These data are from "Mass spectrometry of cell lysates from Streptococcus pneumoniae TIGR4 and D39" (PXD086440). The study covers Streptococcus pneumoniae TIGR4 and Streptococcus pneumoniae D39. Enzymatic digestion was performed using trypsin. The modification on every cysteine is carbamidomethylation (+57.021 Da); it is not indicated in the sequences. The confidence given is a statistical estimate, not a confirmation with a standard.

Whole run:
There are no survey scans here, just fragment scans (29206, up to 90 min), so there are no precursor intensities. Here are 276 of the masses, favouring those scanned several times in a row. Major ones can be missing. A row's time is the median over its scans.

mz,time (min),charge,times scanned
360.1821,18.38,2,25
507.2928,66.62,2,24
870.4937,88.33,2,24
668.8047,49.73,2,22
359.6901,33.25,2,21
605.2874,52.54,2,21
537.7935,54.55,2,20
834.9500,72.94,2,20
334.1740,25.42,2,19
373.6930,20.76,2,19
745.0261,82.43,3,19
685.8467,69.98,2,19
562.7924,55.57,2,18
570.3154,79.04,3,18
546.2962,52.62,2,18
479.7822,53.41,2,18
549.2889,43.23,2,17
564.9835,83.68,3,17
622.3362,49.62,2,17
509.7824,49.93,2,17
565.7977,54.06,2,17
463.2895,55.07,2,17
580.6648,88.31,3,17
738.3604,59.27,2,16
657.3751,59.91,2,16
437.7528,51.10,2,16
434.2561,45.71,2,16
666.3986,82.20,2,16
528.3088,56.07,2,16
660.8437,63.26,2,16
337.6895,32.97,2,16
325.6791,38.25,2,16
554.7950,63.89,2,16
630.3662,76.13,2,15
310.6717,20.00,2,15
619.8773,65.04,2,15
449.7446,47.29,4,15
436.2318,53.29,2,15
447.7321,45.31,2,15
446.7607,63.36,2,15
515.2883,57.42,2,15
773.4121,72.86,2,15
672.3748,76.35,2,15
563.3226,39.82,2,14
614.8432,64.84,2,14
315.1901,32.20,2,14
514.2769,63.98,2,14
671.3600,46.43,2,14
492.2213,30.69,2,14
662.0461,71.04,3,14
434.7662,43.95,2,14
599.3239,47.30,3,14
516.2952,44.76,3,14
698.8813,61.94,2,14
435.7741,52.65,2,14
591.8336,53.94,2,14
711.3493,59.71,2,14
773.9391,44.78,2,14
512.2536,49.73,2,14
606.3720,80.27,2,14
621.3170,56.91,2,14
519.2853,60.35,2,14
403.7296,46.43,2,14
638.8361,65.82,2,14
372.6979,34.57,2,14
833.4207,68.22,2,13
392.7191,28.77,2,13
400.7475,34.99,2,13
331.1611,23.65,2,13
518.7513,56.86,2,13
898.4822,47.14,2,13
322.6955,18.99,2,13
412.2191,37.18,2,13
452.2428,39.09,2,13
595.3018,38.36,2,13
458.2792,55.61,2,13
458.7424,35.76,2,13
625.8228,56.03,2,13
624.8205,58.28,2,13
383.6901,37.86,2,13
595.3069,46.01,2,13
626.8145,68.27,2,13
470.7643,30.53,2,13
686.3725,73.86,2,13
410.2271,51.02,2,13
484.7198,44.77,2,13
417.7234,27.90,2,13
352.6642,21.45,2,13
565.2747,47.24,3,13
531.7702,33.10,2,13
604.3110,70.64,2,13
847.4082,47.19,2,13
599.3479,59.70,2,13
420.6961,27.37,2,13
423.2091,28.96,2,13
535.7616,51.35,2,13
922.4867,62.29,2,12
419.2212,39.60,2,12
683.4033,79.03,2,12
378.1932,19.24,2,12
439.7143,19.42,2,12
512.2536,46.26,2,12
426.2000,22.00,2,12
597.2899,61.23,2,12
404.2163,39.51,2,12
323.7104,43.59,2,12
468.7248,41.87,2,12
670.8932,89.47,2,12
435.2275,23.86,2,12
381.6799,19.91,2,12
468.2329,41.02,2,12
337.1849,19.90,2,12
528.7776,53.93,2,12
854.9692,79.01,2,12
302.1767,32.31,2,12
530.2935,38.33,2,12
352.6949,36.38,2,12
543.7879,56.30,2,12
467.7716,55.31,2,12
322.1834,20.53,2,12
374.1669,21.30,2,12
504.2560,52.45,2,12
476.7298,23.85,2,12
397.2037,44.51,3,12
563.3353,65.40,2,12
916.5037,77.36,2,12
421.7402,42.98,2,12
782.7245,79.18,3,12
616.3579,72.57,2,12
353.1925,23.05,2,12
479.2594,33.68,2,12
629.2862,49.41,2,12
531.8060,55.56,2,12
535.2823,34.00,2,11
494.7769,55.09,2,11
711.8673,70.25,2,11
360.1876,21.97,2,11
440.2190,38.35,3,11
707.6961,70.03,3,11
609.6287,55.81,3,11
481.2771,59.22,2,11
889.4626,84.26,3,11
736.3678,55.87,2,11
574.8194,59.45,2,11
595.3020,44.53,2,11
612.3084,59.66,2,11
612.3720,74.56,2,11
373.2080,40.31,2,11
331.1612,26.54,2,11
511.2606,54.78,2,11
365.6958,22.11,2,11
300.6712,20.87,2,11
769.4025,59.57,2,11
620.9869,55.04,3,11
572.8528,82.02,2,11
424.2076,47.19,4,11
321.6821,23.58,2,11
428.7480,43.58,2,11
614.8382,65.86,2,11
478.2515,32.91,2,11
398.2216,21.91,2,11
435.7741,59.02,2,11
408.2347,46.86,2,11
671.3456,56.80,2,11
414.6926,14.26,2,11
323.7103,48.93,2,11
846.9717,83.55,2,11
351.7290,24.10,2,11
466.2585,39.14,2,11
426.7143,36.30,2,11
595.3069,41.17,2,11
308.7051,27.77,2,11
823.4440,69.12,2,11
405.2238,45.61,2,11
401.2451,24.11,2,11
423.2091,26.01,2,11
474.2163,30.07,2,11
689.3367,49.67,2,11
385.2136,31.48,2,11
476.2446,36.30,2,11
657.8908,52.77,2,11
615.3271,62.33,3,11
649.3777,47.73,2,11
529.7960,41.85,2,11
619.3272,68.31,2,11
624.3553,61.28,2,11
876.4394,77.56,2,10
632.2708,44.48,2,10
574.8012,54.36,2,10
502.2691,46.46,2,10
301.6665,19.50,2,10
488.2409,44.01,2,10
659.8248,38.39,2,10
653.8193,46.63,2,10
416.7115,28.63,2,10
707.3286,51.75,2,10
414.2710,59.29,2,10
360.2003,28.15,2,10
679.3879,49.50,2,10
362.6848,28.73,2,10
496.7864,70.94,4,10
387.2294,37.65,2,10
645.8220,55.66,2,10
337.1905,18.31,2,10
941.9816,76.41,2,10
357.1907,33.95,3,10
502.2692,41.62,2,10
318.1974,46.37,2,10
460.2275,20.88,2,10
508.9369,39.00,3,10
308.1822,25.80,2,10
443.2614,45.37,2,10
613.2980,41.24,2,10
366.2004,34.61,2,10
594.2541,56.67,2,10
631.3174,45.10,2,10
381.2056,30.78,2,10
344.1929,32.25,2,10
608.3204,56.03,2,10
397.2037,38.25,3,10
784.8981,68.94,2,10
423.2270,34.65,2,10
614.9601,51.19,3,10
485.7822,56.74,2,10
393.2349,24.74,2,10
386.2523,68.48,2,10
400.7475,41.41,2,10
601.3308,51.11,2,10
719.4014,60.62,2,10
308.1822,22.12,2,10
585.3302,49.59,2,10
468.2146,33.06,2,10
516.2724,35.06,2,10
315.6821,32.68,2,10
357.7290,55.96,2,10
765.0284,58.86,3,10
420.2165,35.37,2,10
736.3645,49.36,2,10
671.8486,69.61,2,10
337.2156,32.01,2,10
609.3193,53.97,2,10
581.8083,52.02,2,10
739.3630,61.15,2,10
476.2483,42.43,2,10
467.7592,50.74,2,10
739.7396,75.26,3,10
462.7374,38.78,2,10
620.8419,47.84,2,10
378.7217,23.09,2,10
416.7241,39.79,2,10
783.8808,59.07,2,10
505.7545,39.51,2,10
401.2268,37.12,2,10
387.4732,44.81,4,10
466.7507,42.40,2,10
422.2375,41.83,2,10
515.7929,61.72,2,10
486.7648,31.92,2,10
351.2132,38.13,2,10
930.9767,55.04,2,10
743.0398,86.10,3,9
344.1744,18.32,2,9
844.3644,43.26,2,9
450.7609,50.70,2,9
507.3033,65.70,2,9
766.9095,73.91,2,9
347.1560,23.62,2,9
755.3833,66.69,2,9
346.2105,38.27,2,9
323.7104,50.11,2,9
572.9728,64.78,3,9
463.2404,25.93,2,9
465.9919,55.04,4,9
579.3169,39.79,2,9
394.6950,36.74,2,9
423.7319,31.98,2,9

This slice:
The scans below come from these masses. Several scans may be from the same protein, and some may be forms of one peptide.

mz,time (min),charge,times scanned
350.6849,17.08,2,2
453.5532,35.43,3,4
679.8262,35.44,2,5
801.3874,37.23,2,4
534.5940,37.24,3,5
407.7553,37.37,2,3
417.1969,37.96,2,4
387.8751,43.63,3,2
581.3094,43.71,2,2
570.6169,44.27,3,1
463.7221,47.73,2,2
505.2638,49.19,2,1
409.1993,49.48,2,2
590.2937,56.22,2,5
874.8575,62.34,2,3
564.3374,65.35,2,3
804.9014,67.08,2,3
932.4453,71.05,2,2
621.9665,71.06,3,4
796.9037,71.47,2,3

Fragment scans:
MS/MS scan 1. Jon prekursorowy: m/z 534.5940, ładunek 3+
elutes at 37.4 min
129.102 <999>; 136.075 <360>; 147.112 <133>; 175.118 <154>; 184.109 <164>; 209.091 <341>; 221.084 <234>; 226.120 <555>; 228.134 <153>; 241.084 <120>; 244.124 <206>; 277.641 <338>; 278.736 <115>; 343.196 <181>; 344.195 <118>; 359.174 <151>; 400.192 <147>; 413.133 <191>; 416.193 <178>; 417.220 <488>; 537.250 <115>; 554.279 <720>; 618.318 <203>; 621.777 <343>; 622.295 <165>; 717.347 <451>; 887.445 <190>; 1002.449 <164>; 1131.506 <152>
Interpreted peaks: 175.118 is y1 +R, 417.220 is y3 +QN, 554.279 is y4 +H, 277.641 is y4++, 717.347 is y5 +Y, 359.174 is y5++, 887.445 is y7 +GL, 1131.506 is y9 +ED, 343.196 is b3 +DKV, 400.192 is y3-NH3, 537.250 is y4-NH3, 621.777 is y10-NH3++, 226.120 is b2-H2O, 228.134 is int VQ, 136.075 is immonium Y
Matches: {"DKVQEDGLYHQNR": "confident, 98%"}
Source protein: Ribonucleoside-diphosphate reductase (nrdE, A0A0H2ZNG8)

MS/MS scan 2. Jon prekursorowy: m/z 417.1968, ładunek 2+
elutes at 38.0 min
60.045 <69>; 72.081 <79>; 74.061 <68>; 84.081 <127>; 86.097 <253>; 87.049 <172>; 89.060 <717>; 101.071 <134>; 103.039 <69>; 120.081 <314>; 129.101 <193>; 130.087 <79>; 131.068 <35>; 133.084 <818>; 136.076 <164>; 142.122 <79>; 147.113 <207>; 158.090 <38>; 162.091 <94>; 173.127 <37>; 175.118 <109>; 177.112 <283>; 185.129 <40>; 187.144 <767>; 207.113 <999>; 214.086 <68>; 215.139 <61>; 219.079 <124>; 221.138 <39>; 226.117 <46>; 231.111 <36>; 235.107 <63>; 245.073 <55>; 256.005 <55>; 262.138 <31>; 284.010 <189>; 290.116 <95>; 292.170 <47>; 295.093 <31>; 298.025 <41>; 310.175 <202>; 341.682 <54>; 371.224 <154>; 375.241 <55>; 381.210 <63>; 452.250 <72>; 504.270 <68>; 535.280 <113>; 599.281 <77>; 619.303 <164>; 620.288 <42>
Interpreted peaks: 147.113 is y1 +K, 310.175 is y2 +Y, 381.210 is y3 +A, 452.250 is y4 +A, 599.281 is y5 +M[+15.9949], 235.107 is b2 +SF, 129.101 is y1-H2O, 130.087 is y1-NH3, 60.045 is a1, 207.113 is a2, 290.116 is int M[+15.9949]AA, 84.081 is immonium K-NH3, 120.081 is immonium F, 136.076 is immonium Y
Matches: {"SFM[+15.9949]AAYK": "confident, 99%"}
Source protein: Ribonucleoside-diphosphate reductase (nrdE, A0A0H2ZNG8)

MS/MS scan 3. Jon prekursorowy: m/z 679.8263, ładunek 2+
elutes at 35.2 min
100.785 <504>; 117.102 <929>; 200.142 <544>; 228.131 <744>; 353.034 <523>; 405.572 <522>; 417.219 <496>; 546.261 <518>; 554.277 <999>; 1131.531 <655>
Interpreted peaks: 417.219 is y3 +QNR, 554.277 is y4 +H, 1131.531 is y9, 228.131 is b2 +VQ, 200.142 is a2
Matches: {"VQEDGLYHQNR": "fairly confident, 90%"}
Source protein: Ribonucleoside-diphosphate reductase (nrdE, A0A0H2ZNG8)

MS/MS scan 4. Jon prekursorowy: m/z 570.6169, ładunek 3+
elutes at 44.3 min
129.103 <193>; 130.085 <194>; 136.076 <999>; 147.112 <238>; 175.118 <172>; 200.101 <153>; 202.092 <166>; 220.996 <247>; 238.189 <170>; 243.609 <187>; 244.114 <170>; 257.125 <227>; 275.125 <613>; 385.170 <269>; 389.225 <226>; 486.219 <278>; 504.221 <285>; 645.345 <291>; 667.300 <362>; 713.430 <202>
Interpreted peaks: 147.112 is y1 +K, 645.345 is y6, 275.125 is b2 +HH, 202.092 is b3++ +Q, 504.221 is b4 +T, 667.300 is b5 +Y, 129.103 is y1-H2O, 130.085 is y1-NH3, 385.170 is b3-H2O, 486.219 is b4-H2O, 243.609 is b4-H2O++, 257.125 is int ANA, 136.076 is immonium Y
Matches: {"HHQTYVNNANAALEK": "fairly confident, 90%"}
Source protein: Superoxide dismutase [Mn] (sodA, P0A4J6)

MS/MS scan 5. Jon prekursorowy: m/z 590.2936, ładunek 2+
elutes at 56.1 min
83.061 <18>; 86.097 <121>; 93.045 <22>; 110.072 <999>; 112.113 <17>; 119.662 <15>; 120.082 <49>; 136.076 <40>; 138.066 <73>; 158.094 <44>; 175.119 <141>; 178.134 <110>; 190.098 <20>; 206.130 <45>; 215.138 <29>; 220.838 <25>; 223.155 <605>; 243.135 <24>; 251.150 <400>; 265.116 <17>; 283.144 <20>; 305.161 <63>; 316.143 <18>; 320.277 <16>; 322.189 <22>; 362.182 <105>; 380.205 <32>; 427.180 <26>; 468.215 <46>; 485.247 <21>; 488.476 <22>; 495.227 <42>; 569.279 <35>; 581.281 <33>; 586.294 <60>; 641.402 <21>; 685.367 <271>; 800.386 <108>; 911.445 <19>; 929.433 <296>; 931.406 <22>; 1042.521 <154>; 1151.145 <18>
Interpreted peaks: 175.119 is y1 +R, 322.189 is y2 +F, 485.247 is y3 +Y, 586.294 is y4 +T, 685.367 is y5 +V, 800.386 is y6 +D, 929.433 is y7 +E, 1042.521 is y8 +L, 251.150 is b2 +HL, 495.227 is b4 +ED, 158.094 is y1-NH3, 305.161 is y2-NH3, 468.215 is y3-NH3, 569.279 is y4-NH3, 362.182 is b3-H2O, 223.155 is a2, 581.281 is prec-H2O++, 215.138 is int LE-CO, 243.135 is int LE, 265.116 is int TY, 86.097 is immonium L/I, 110.072 is immonium H, 120.082 is immonium F, 136.076 is immonium Y
Matches: {"HLEDVTYFR": "confident, 99%"}
Source protein: Ribonucleoside-diphosphate reductase (nrdE, A0A0H2ZNG8)

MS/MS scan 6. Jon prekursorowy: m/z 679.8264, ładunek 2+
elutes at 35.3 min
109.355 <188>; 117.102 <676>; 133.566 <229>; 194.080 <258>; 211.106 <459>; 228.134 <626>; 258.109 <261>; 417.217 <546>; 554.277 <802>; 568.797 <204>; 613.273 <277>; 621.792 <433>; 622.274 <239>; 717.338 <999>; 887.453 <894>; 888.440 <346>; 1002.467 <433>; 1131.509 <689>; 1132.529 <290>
The same precursor as scan 3 and at about the same time. Shared peaks include scan 3's b2, y3, y4 and y9.
Interpreted peaks: 417.217 is y3 +QNR, 554.277 is y4 +H, 717.338 is y5 +Y, 887.453 is y7 +GL, 1002.467 is y8 +D, 1131.509 is y9 +E, 228.134 is b2 +VQ, 211.106 is b2-NH3, 258.109 is int QE
Matches: {"VQEDGLYHQNR": "confident, 99%"}
Source protein: Ribonucleoside-diphosphate reductase (nrdE, A0A0H2ZNG8)

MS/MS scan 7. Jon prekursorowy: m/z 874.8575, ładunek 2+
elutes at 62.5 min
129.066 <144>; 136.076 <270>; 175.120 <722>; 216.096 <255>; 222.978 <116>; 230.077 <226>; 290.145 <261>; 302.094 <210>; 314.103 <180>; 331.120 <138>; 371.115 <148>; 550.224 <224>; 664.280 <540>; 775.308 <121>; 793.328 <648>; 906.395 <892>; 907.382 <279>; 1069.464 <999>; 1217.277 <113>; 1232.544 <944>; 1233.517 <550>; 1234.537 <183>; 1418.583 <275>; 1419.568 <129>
Interpreted peaks: 175.120 is y1 +R, 290.145 is y2 +D, 550.224 is y4 +ME, 664.280 is y5 +N, 793.328 is y6 +E, 906.395 is y7 +L, 1069.464 is y8 +Y, 1232.544 is y9 +Y, 1418.583 is y11 +GE, 216.096 is b2 +TN, 331.120 is b3 +D, 775.308 is y6-H2O, 314.103 is b3-NH3, 371.115 is b4-NH3, 230.077 is int ND, 302.094 is int DGE, 136.076 is immonium Y
Matches: {"TNDGEYYLENMEDR": "confident, 99%"}
Source protein: Ribonucleoside-diphosphate reductase (nrdE, A0A0H2ZNG8)

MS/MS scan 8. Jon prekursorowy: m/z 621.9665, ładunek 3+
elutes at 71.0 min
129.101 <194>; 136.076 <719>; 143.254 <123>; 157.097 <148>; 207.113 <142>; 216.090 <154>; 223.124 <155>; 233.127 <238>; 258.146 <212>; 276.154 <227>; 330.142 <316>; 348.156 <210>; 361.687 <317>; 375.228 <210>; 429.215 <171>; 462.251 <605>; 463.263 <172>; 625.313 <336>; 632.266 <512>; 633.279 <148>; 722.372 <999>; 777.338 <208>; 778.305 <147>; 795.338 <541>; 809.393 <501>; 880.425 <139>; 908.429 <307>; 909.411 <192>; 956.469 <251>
Interpreted peaks: 276.154 is y2 +EK, 375.228 is y3 +V, 462.251 is y4 +S, 625.313 is y5 +Y, 722.372 is y6 +P, 361.687 is y6++, 809.393 is y7 +S, 956.469 is y8 +F, 632.266 is b5, 795.338 is b6 +Y, 908.429 is b7 +L, 129.101 is y1-H2O, 258.146 is y2-H2O, 778.305 is b6-NH3, 136.076 is immonium Y
Matches: {"KNEEMYLFSPYSVEK": "confident, 99%"}
Source protein: Ribonucleoside-diphosphate reductase (nrdE, A0A0H2ZNG8)

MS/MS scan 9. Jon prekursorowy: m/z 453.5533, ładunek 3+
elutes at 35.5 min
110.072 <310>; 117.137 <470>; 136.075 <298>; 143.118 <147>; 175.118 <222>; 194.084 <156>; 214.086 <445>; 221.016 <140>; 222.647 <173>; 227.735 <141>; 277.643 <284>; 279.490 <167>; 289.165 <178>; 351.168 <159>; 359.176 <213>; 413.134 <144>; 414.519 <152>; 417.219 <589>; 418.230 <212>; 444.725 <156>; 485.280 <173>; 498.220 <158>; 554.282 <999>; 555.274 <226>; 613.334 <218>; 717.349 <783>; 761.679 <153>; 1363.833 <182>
Same neutral mass as scan 6, at another charge and at about the same time. Shared peaks include that scan's y3, y4 and y5.
Interpreted peaks: 175.118 is y1 +R, 289.165 is y2 +N, 417.219 is y3 +Q, 554.282 is y4 +H, 277.643 is y4++, 717.349 is y5 +Y, 359.176 is y5++, 110.072 is immonium H, 136.075 is immonium Y
Matches: {"VQEDGLYHQNR": "confident, 99%"}
Source protein: Ribonucleoside-diphosphate reductase (nrdE, A0A0H2ZNG8)

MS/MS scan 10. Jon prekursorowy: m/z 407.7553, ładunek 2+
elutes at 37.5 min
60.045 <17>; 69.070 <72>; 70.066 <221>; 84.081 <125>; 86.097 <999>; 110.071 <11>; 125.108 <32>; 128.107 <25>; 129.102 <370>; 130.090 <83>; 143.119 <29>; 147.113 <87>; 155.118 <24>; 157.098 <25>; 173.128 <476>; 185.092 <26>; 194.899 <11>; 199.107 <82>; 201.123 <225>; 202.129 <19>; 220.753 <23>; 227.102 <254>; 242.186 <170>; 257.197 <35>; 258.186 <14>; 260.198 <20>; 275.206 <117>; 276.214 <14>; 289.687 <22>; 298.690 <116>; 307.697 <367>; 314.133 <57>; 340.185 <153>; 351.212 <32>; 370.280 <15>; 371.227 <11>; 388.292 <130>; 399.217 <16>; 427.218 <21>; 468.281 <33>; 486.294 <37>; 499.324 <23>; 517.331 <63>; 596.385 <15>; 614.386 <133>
Interpreted peaks: 147.113 is y1 +K, 275.206 is y2 +K, 388.292 is y3 +L, 517.331 is y4 +E, 614.386 is y5 +P, 307.697 is y5++, 351.212 is y6++ +S, 201.123 is b2 +IS, 427.218 is b4 +PE, 129.102 is y1-H2O, 257.197 is y2-H2O, 370.280 is y3-H2O, 499.324 is y4-H2O, 298.690 is y5-H2O++, 173.128 is a2, 157.098 is int SP-CO, 185.092 is int SP, 199.107 is int PE-CO, 227.102 is int PE, 242.186 is int LK, 314.133 is int SPE, 340.185 is int PEL, 371.227 is int ELK, 468.281 is int PELK, 60.045 is immonium S, 70.066 is immonium P, 84.081 is immonium K-NH3, 86.097 is immonium L/I, 202.129 is b2 isotope
Matches: {"ISPELKK": "confident, 99%"}
Source protein: Aminoglycoside 3'-phosphotransferase (aphA-3, A4F5E0)

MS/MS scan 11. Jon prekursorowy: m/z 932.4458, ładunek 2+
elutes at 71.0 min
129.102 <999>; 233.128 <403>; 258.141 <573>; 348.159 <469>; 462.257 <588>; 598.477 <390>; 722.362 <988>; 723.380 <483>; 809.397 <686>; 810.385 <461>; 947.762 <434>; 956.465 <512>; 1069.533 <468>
The same neutral mass as scan 8, in a different charge state and at about the same time. The peaks in common include scan 8's y4, y6, y7 and y8.
Interpreted peaks: 462.257 is y4, 722.362 is y6 +PY, 809.397 is y7 +S, 956.465 is y8 +F, 129.102 is y1-H2O, 258.141 is y2-H2O
Matches: {"KNEEMYLFSPYSVEK": "fairly confident, 90%"}
Source protein: Ribonucleoside-diphosphate reductase (nrdE, A0A0H2ZNG8)

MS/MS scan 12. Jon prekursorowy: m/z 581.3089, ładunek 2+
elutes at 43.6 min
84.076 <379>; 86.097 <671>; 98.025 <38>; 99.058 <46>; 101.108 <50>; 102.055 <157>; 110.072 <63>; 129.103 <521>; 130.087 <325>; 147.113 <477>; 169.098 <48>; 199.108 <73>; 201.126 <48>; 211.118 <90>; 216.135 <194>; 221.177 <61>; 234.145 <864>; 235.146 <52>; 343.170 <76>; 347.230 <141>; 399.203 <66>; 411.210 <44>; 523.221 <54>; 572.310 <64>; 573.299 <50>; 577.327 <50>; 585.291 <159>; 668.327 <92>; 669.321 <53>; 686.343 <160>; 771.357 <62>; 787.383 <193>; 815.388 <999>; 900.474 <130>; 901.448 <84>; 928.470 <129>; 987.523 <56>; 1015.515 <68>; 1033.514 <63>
Interpreted peaks: 147.113 is y1 +K, 234.145 is y2 +S, 347.230 is y3 +I, 577.327 is y5 +TE, 343.170 is b3 +ARD, 585.291 is b5 +LE, 686.343 is b6 +T, 815.388 is b7 +E, 928.470 is b8 +I, 1015.515 is b9 +S, 129.103 is y1-H2O, 130.087 is y1-NH3, 216.135 is y2-H2O, 211.118 is b2-NH3, 668.327 is b6-H2O, 669.321 is b6-NH3, 900.474 is a8, 572.310 is prec-H2O++, 86.097 is immonium L/I, 101.108 is immonium K, 102.055 is immonium E, 235.146 is y2 isotope
Matches: {"ARDLETEISK": "confident, 99%"}
Source protein: Ribonucleoside-diphosphate reductase (nrdE, A0A0H2ZNG8)

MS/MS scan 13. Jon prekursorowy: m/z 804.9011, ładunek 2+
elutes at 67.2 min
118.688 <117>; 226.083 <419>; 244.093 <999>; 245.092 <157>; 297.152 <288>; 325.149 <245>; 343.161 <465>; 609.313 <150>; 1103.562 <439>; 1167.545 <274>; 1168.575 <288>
Interpreted peaks: 609.313 is y5, 244.093 is b2 +EN, 343.161 is b3 +V, 226.083 is b2-H2O, 325.149 is b3-H2O
Matches: {"ENVVPNTM[+15.9949]VFDSIK": "tentative, 60%"}
Source protein: Ribonucleoside-diphosphate reductase (nrdE, A0A0H2ZNG8), if the peptide is right

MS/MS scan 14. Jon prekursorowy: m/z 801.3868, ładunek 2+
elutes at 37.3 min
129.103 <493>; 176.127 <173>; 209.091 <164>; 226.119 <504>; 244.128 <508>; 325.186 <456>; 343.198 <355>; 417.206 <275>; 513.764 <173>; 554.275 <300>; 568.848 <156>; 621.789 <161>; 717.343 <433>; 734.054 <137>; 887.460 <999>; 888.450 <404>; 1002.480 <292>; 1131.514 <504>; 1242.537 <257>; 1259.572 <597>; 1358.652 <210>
The same neutral mass as scan 1, in a different charge state and at about the same time. The peaks in common include that scan's b3, y4, y5, y7 and y9.
Interpreted peaks: 554.275 is y4, 717.343 is y5 +Y, 887.460 is y7 +GL, 1002.480 is y8 +D, 1131.514 is y9 +E, 1259.572 is y10 +Q, 1358.652 is y11 +V, 244.128 is b2 +DK, 343.198 is b3 +V, 1242.537 is y10-NH3, 621.789 is y10-NH3++, 226.119 is b2-H2O, 325.186 is b3-H2O
Matches: {"DKVQEDGLYHQNR": "confident, 99%"}
Source protein: Ribonucleoside-diphosphate reductase (nrdE, A0A0H2ZNG8)

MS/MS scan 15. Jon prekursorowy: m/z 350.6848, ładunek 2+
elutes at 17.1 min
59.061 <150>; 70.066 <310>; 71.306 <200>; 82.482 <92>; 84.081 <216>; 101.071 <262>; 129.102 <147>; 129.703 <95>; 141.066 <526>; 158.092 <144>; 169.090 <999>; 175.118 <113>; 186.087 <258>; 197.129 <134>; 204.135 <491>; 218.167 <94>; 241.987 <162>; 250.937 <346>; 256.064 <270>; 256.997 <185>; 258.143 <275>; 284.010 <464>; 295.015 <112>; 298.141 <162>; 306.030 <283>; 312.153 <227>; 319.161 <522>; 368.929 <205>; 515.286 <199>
Interpreted peaks: 204.135 is y2 +GK, 319.161 is y3 +D, 515.286 is y5 +PV, 258.143 is y5++, 186.087 is b2 +AN, 129.102 is y1-H2O, 158.092 is a2, 312.153 is int PVD, 70.066 is immonium P, 84.081 is immonium K-NH3
Matches: {"ANPVDGK": "leaning, 80%"}
Source protein: Ribonucleoside-diphosphate reductase (nrdE, A0A0H2ZNG8), if the peptide is right

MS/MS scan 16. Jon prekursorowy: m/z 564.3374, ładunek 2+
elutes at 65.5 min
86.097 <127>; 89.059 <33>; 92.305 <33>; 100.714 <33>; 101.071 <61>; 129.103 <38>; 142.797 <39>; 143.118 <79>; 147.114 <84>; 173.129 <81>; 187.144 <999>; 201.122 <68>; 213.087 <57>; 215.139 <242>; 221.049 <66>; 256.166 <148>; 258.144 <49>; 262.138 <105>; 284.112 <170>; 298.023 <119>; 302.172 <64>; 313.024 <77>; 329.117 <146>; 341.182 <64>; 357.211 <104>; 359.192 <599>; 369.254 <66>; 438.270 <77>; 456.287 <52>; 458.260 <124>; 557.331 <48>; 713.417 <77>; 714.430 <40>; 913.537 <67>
Interpreted peaks: 147.114 is y1 +K, 262.138 is y2 +D, 359.192 is y3 +P, 458.260 is y4 +V, 557.331 is y5 +V, 713.417 is y7 +GV, 357.211 is y7++, 913.537 is y9 +SL, 215.139 is b2 +TL, 302.172 is b3 +S, 129.103 is y1-H2O, 341.182 is y3-H2O, 187.144 is a2, 173.129 is int LS-CO, 201.122 is int LS, 213.087 is int PD, 256.166 is int GVV, 258.144 is int SLG, 86.097 is immonium L/I
Matches: {"TLSLGVVVPDK": "confident, 99%"}
Source protein: Ribonucleoside-diphosphate reductase (nrdE, A0A0H2ZNG8)

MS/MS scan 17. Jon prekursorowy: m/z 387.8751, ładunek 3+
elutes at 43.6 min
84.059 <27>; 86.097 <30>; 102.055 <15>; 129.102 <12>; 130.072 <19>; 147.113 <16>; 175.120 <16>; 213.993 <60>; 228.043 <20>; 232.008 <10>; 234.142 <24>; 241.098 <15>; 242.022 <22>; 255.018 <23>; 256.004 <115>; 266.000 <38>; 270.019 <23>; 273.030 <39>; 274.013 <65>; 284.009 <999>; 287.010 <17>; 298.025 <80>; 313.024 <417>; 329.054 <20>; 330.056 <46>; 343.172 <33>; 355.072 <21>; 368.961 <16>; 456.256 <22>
The same neutral mass as scan 12, at another charge and at about the same time. Recurring here: that scan's b3, y1 and y2.
Interpreted peaks: 147.113 is y1 +K, 234.142 is y2 +S, 343.172 is b3 +ARD, 456.256 is b4 +L, 129.102 is y1-H2O, 86.097 is immonium L/I, 102.055 is immonium E
Matches: {"ARDLETEISK": "fairly confident, 90%"}
Source protein: Ribonucleoside-diphosphate reductase (nrdE, A0A0H2ZNG8)

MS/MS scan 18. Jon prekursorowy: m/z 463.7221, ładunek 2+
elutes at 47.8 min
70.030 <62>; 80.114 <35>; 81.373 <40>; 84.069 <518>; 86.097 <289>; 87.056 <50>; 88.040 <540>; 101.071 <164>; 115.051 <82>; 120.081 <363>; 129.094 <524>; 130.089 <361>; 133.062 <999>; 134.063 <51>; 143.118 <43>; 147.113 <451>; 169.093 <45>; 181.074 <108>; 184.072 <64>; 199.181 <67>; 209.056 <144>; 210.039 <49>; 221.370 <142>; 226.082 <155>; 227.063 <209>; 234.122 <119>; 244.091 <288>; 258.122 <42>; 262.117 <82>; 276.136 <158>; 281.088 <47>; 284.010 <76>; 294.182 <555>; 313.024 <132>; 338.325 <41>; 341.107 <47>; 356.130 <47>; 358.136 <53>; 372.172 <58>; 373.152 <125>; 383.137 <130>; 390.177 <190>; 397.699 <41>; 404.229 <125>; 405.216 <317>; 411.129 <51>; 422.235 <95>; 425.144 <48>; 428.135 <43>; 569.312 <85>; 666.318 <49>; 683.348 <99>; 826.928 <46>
Interpreted peaks: 147.113 is y1 +K, 294.182 is y2 +F, 422.235 is y3 +Q, 569.312 is y4 +F, 683.348 is y5 +N, 244.091 is b2 +DQ, 358.136 is b3 +N, 130.089 is y1-NH3, 404.229 is y3-H2O, 405.216 is y3-NH3, 666.318 is y5-NH3, 397.699 is y6-NH3++, 226.082 is b2-H2O, 227.063 is b2-NH3, 341.107 is b3-NH3, 88.040 is a1, 234.122 is int NF-CO, 262.117 is int NF, 276.136 is int FQ, 390.177 is int QNF, 87.056 is immonium N, 101.071 is immonium Q, 120.081 is immonium F
Matches: {"DQNFQFK": "confident, 99%"}
Source protein: Ribonucleoside-diphosphate reductase (nrdE, A0A0H2ZNG8)

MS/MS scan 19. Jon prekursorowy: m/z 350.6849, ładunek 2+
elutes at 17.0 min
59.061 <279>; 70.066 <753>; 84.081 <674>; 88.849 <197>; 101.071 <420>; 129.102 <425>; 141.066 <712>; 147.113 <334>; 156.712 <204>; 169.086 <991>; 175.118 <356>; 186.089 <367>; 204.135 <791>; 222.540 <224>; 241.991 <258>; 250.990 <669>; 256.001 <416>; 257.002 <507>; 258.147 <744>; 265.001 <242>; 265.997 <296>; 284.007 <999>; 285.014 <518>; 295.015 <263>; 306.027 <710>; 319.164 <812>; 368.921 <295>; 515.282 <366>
Interpreted peaks: 147.113 is y1 +K, 204.135 is y2 +G, 319.164 is y3 +D, 515.282 is y5 +PV, 258.147 is y5++, 186.089 is b2 +AN, 129.102 is y1-H2O, 70.066 is immonium P, 84.081 is immonium K-NH3
Matches: {"ANPVDGK": "fairly confident, 95%"}
Source protein: Ribonucleoside-diphosphate reductase (nrdE, A0A0H2ZNG8)

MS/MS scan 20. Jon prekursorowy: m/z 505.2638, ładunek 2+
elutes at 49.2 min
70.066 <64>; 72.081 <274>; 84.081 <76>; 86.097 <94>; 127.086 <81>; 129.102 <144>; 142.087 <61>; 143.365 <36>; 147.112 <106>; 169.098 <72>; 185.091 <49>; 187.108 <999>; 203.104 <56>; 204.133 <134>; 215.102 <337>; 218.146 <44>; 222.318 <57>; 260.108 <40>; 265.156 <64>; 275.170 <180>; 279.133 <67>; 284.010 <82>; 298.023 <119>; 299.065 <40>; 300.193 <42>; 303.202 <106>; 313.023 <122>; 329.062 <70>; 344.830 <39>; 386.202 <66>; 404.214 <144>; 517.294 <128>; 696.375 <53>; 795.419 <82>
Interpreted peaks: 147.112 is y1 +K, 218.146 is y2 +A, 795.419 is y7, 215.102 is b2 +VD, 129.102 is y1-H2O, 187.108 is a2, 72.081 is immonium V, 84.081 is immonium K-NH3, 86.097 is immonium L/I
Matches: {"VDELYTAAK": "doubtful, 35%"}
Source protein: a variant or close relative of Superoxide dismutase [Mn] (sodA, P0A4J6), if the peptide is right

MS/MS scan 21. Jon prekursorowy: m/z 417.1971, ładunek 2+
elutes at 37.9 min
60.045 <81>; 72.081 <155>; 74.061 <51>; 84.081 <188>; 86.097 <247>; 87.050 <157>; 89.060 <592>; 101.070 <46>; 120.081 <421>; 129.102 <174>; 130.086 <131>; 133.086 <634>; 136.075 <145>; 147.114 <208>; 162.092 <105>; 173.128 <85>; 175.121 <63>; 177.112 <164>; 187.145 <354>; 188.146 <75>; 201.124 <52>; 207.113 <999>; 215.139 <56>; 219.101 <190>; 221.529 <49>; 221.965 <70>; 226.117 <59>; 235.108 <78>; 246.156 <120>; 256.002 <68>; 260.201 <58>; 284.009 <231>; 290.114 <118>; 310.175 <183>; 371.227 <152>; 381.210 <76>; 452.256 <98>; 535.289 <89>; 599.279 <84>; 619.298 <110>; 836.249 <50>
The same precursor as scan 2 and at about the same time. Shared peaks include scan 2's b2, y1, y2, y3, y4 and y5.
Interpreted peaks: 147.114 is y1 +K, 310.175 is y2 +Y, 381.210 is y3 +A, 452.256 is y4 +A, 599.279 is y5 +M[+15.9949], 235.108 is b2 +SF, 129.102 is y1-H2O, 130.086 is y1-NH3, 535.289 is y5-CH4SO, 60.045 is a1, 207.113 is a2, 84.081 is immonium K-NH3, 120.081 is immonium F, 136.075 is immonium Y
Matches: {"SFM[+15.9949]AAYK": "confident, 99%"}
Source protein: Ribonucleoside-diphosphate reductase (nrdE, A0A0H2ZNG8)

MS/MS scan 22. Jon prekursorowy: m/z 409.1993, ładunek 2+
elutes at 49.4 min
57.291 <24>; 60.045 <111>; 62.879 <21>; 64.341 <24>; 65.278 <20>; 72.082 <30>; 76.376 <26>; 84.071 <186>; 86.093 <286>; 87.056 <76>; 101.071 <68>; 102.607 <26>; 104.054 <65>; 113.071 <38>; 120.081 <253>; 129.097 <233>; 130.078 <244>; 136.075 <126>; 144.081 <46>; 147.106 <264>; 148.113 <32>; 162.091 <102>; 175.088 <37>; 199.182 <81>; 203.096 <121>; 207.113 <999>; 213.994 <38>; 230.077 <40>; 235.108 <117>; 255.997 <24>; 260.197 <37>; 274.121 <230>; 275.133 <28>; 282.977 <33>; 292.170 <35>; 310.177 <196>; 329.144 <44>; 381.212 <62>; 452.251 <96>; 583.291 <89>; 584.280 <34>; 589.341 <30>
Compared with scan 2, this peptide measures about 16.00 Da lighter. Shared peaks include scan 2's b2, y2, y3 and y4. Moved by the same mass: that scan's y5 to 583.291.
Interpreted peaks: 310.177 is y2 +YK, 381.212 is y3 +A, 452.251 is y4 +A, 583.291 is y5 +M, 235.108 is b2 +SF, 60.045 is a1, 207.113 is a2, 274.121 is int MAA, 104.054 is immonium M, 120.081 is immonium F, 136.075 is immonium Y
Matches: {"SFMAAYK": "fairly confident, 95%"}
Source protein: Ribonucleoside-diphosphate reductase (nrdE, A0A0H2ZNG8)

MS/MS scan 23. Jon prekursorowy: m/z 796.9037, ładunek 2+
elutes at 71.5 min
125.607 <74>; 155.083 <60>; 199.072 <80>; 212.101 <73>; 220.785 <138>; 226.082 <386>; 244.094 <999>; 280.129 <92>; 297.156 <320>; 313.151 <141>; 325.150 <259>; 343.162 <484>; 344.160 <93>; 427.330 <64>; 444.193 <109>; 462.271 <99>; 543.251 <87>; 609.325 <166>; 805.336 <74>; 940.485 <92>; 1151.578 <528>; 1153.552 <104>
Interpreted peaks: 609.325 is y5, 940.485 is y8 +TMV, 1151.578 is y10 +PN, 244.094 is b2 +EN, 343.162 is b3 +V, 226.082 is b2-H2O, 325.150 is b3-H2O, 313.151 is int PNT, 444.193 is int PNTM
Matches: {"ENVVPNTMVFDSIK": "fairly confident, 90%"}
Source protein: Ribonucleoside-diphosphate reductase (nrdE, A0A0H2ZNG8)

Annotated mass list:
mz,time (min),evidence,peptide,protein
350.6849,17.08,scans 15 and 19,ANPVDGK,nrdE
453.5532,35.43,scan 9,VQEDGLYHQNR,nrdE
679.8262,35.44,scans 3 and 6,VQEDGLYHQNR,nrdE
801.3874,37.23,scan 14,DKVQEDGLYHQNR,nrdE
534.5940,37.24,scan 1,DKVQEDGLYHQNR,nrdE
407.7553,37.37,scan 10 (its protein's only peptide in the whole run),ISPELKK,aphA-3 (rests on one peptide)
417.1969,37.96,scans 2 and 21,SFM[+15.9949]AAYK,nrdE
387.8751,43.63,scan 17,ARDLETEISK,nrdE
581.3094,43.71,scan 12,ARDLETEISK,nrdE
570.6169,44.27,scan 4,HHQTYVNNANAALEK,sodA
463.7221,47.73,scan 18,DQNFQFK,nrdE
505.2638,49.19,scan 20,VDELYTAAK (only a guess),"a variant or close relative of sodA, if the peptide is right"
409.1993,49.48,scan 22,SFMAAYK,nrdE
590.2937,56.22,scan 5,HLEDVTYFR,nrdE
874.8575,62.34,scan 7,TNDGEYYLENMEDR,nrdE
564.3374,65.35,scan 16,TLSLGVVVPDK,nrdE
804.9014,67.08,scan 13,ENVVPNTM[+15.9949]VFDSIK (uncertain),"nrdE, if the peptide is right"
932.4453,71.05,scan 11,KNEEMYLFSPYSVEK,nrdE
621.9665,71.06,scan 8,KNEEMYLFSPYSVEK,nrdE
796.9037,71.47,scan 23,ENVVPNTMVFDSIK,nrdE

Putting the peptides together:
- Scans 1, 2, 3, 5, 6, 7, 8, 9, 11, 12, 14, 16, 17, 18, 19, 21, 22 and 23: 11 peptides of Ribonucleoside-diphosphate reductase (nrdE, A0A0H2ZNG8). These scans cover residues 5-13, 41-54, 88-101, 110-123, 279-289, 296-310, 341-350, 369-375 and 563-575 of its 719 residues. Scans 13 and 15 may belong here too.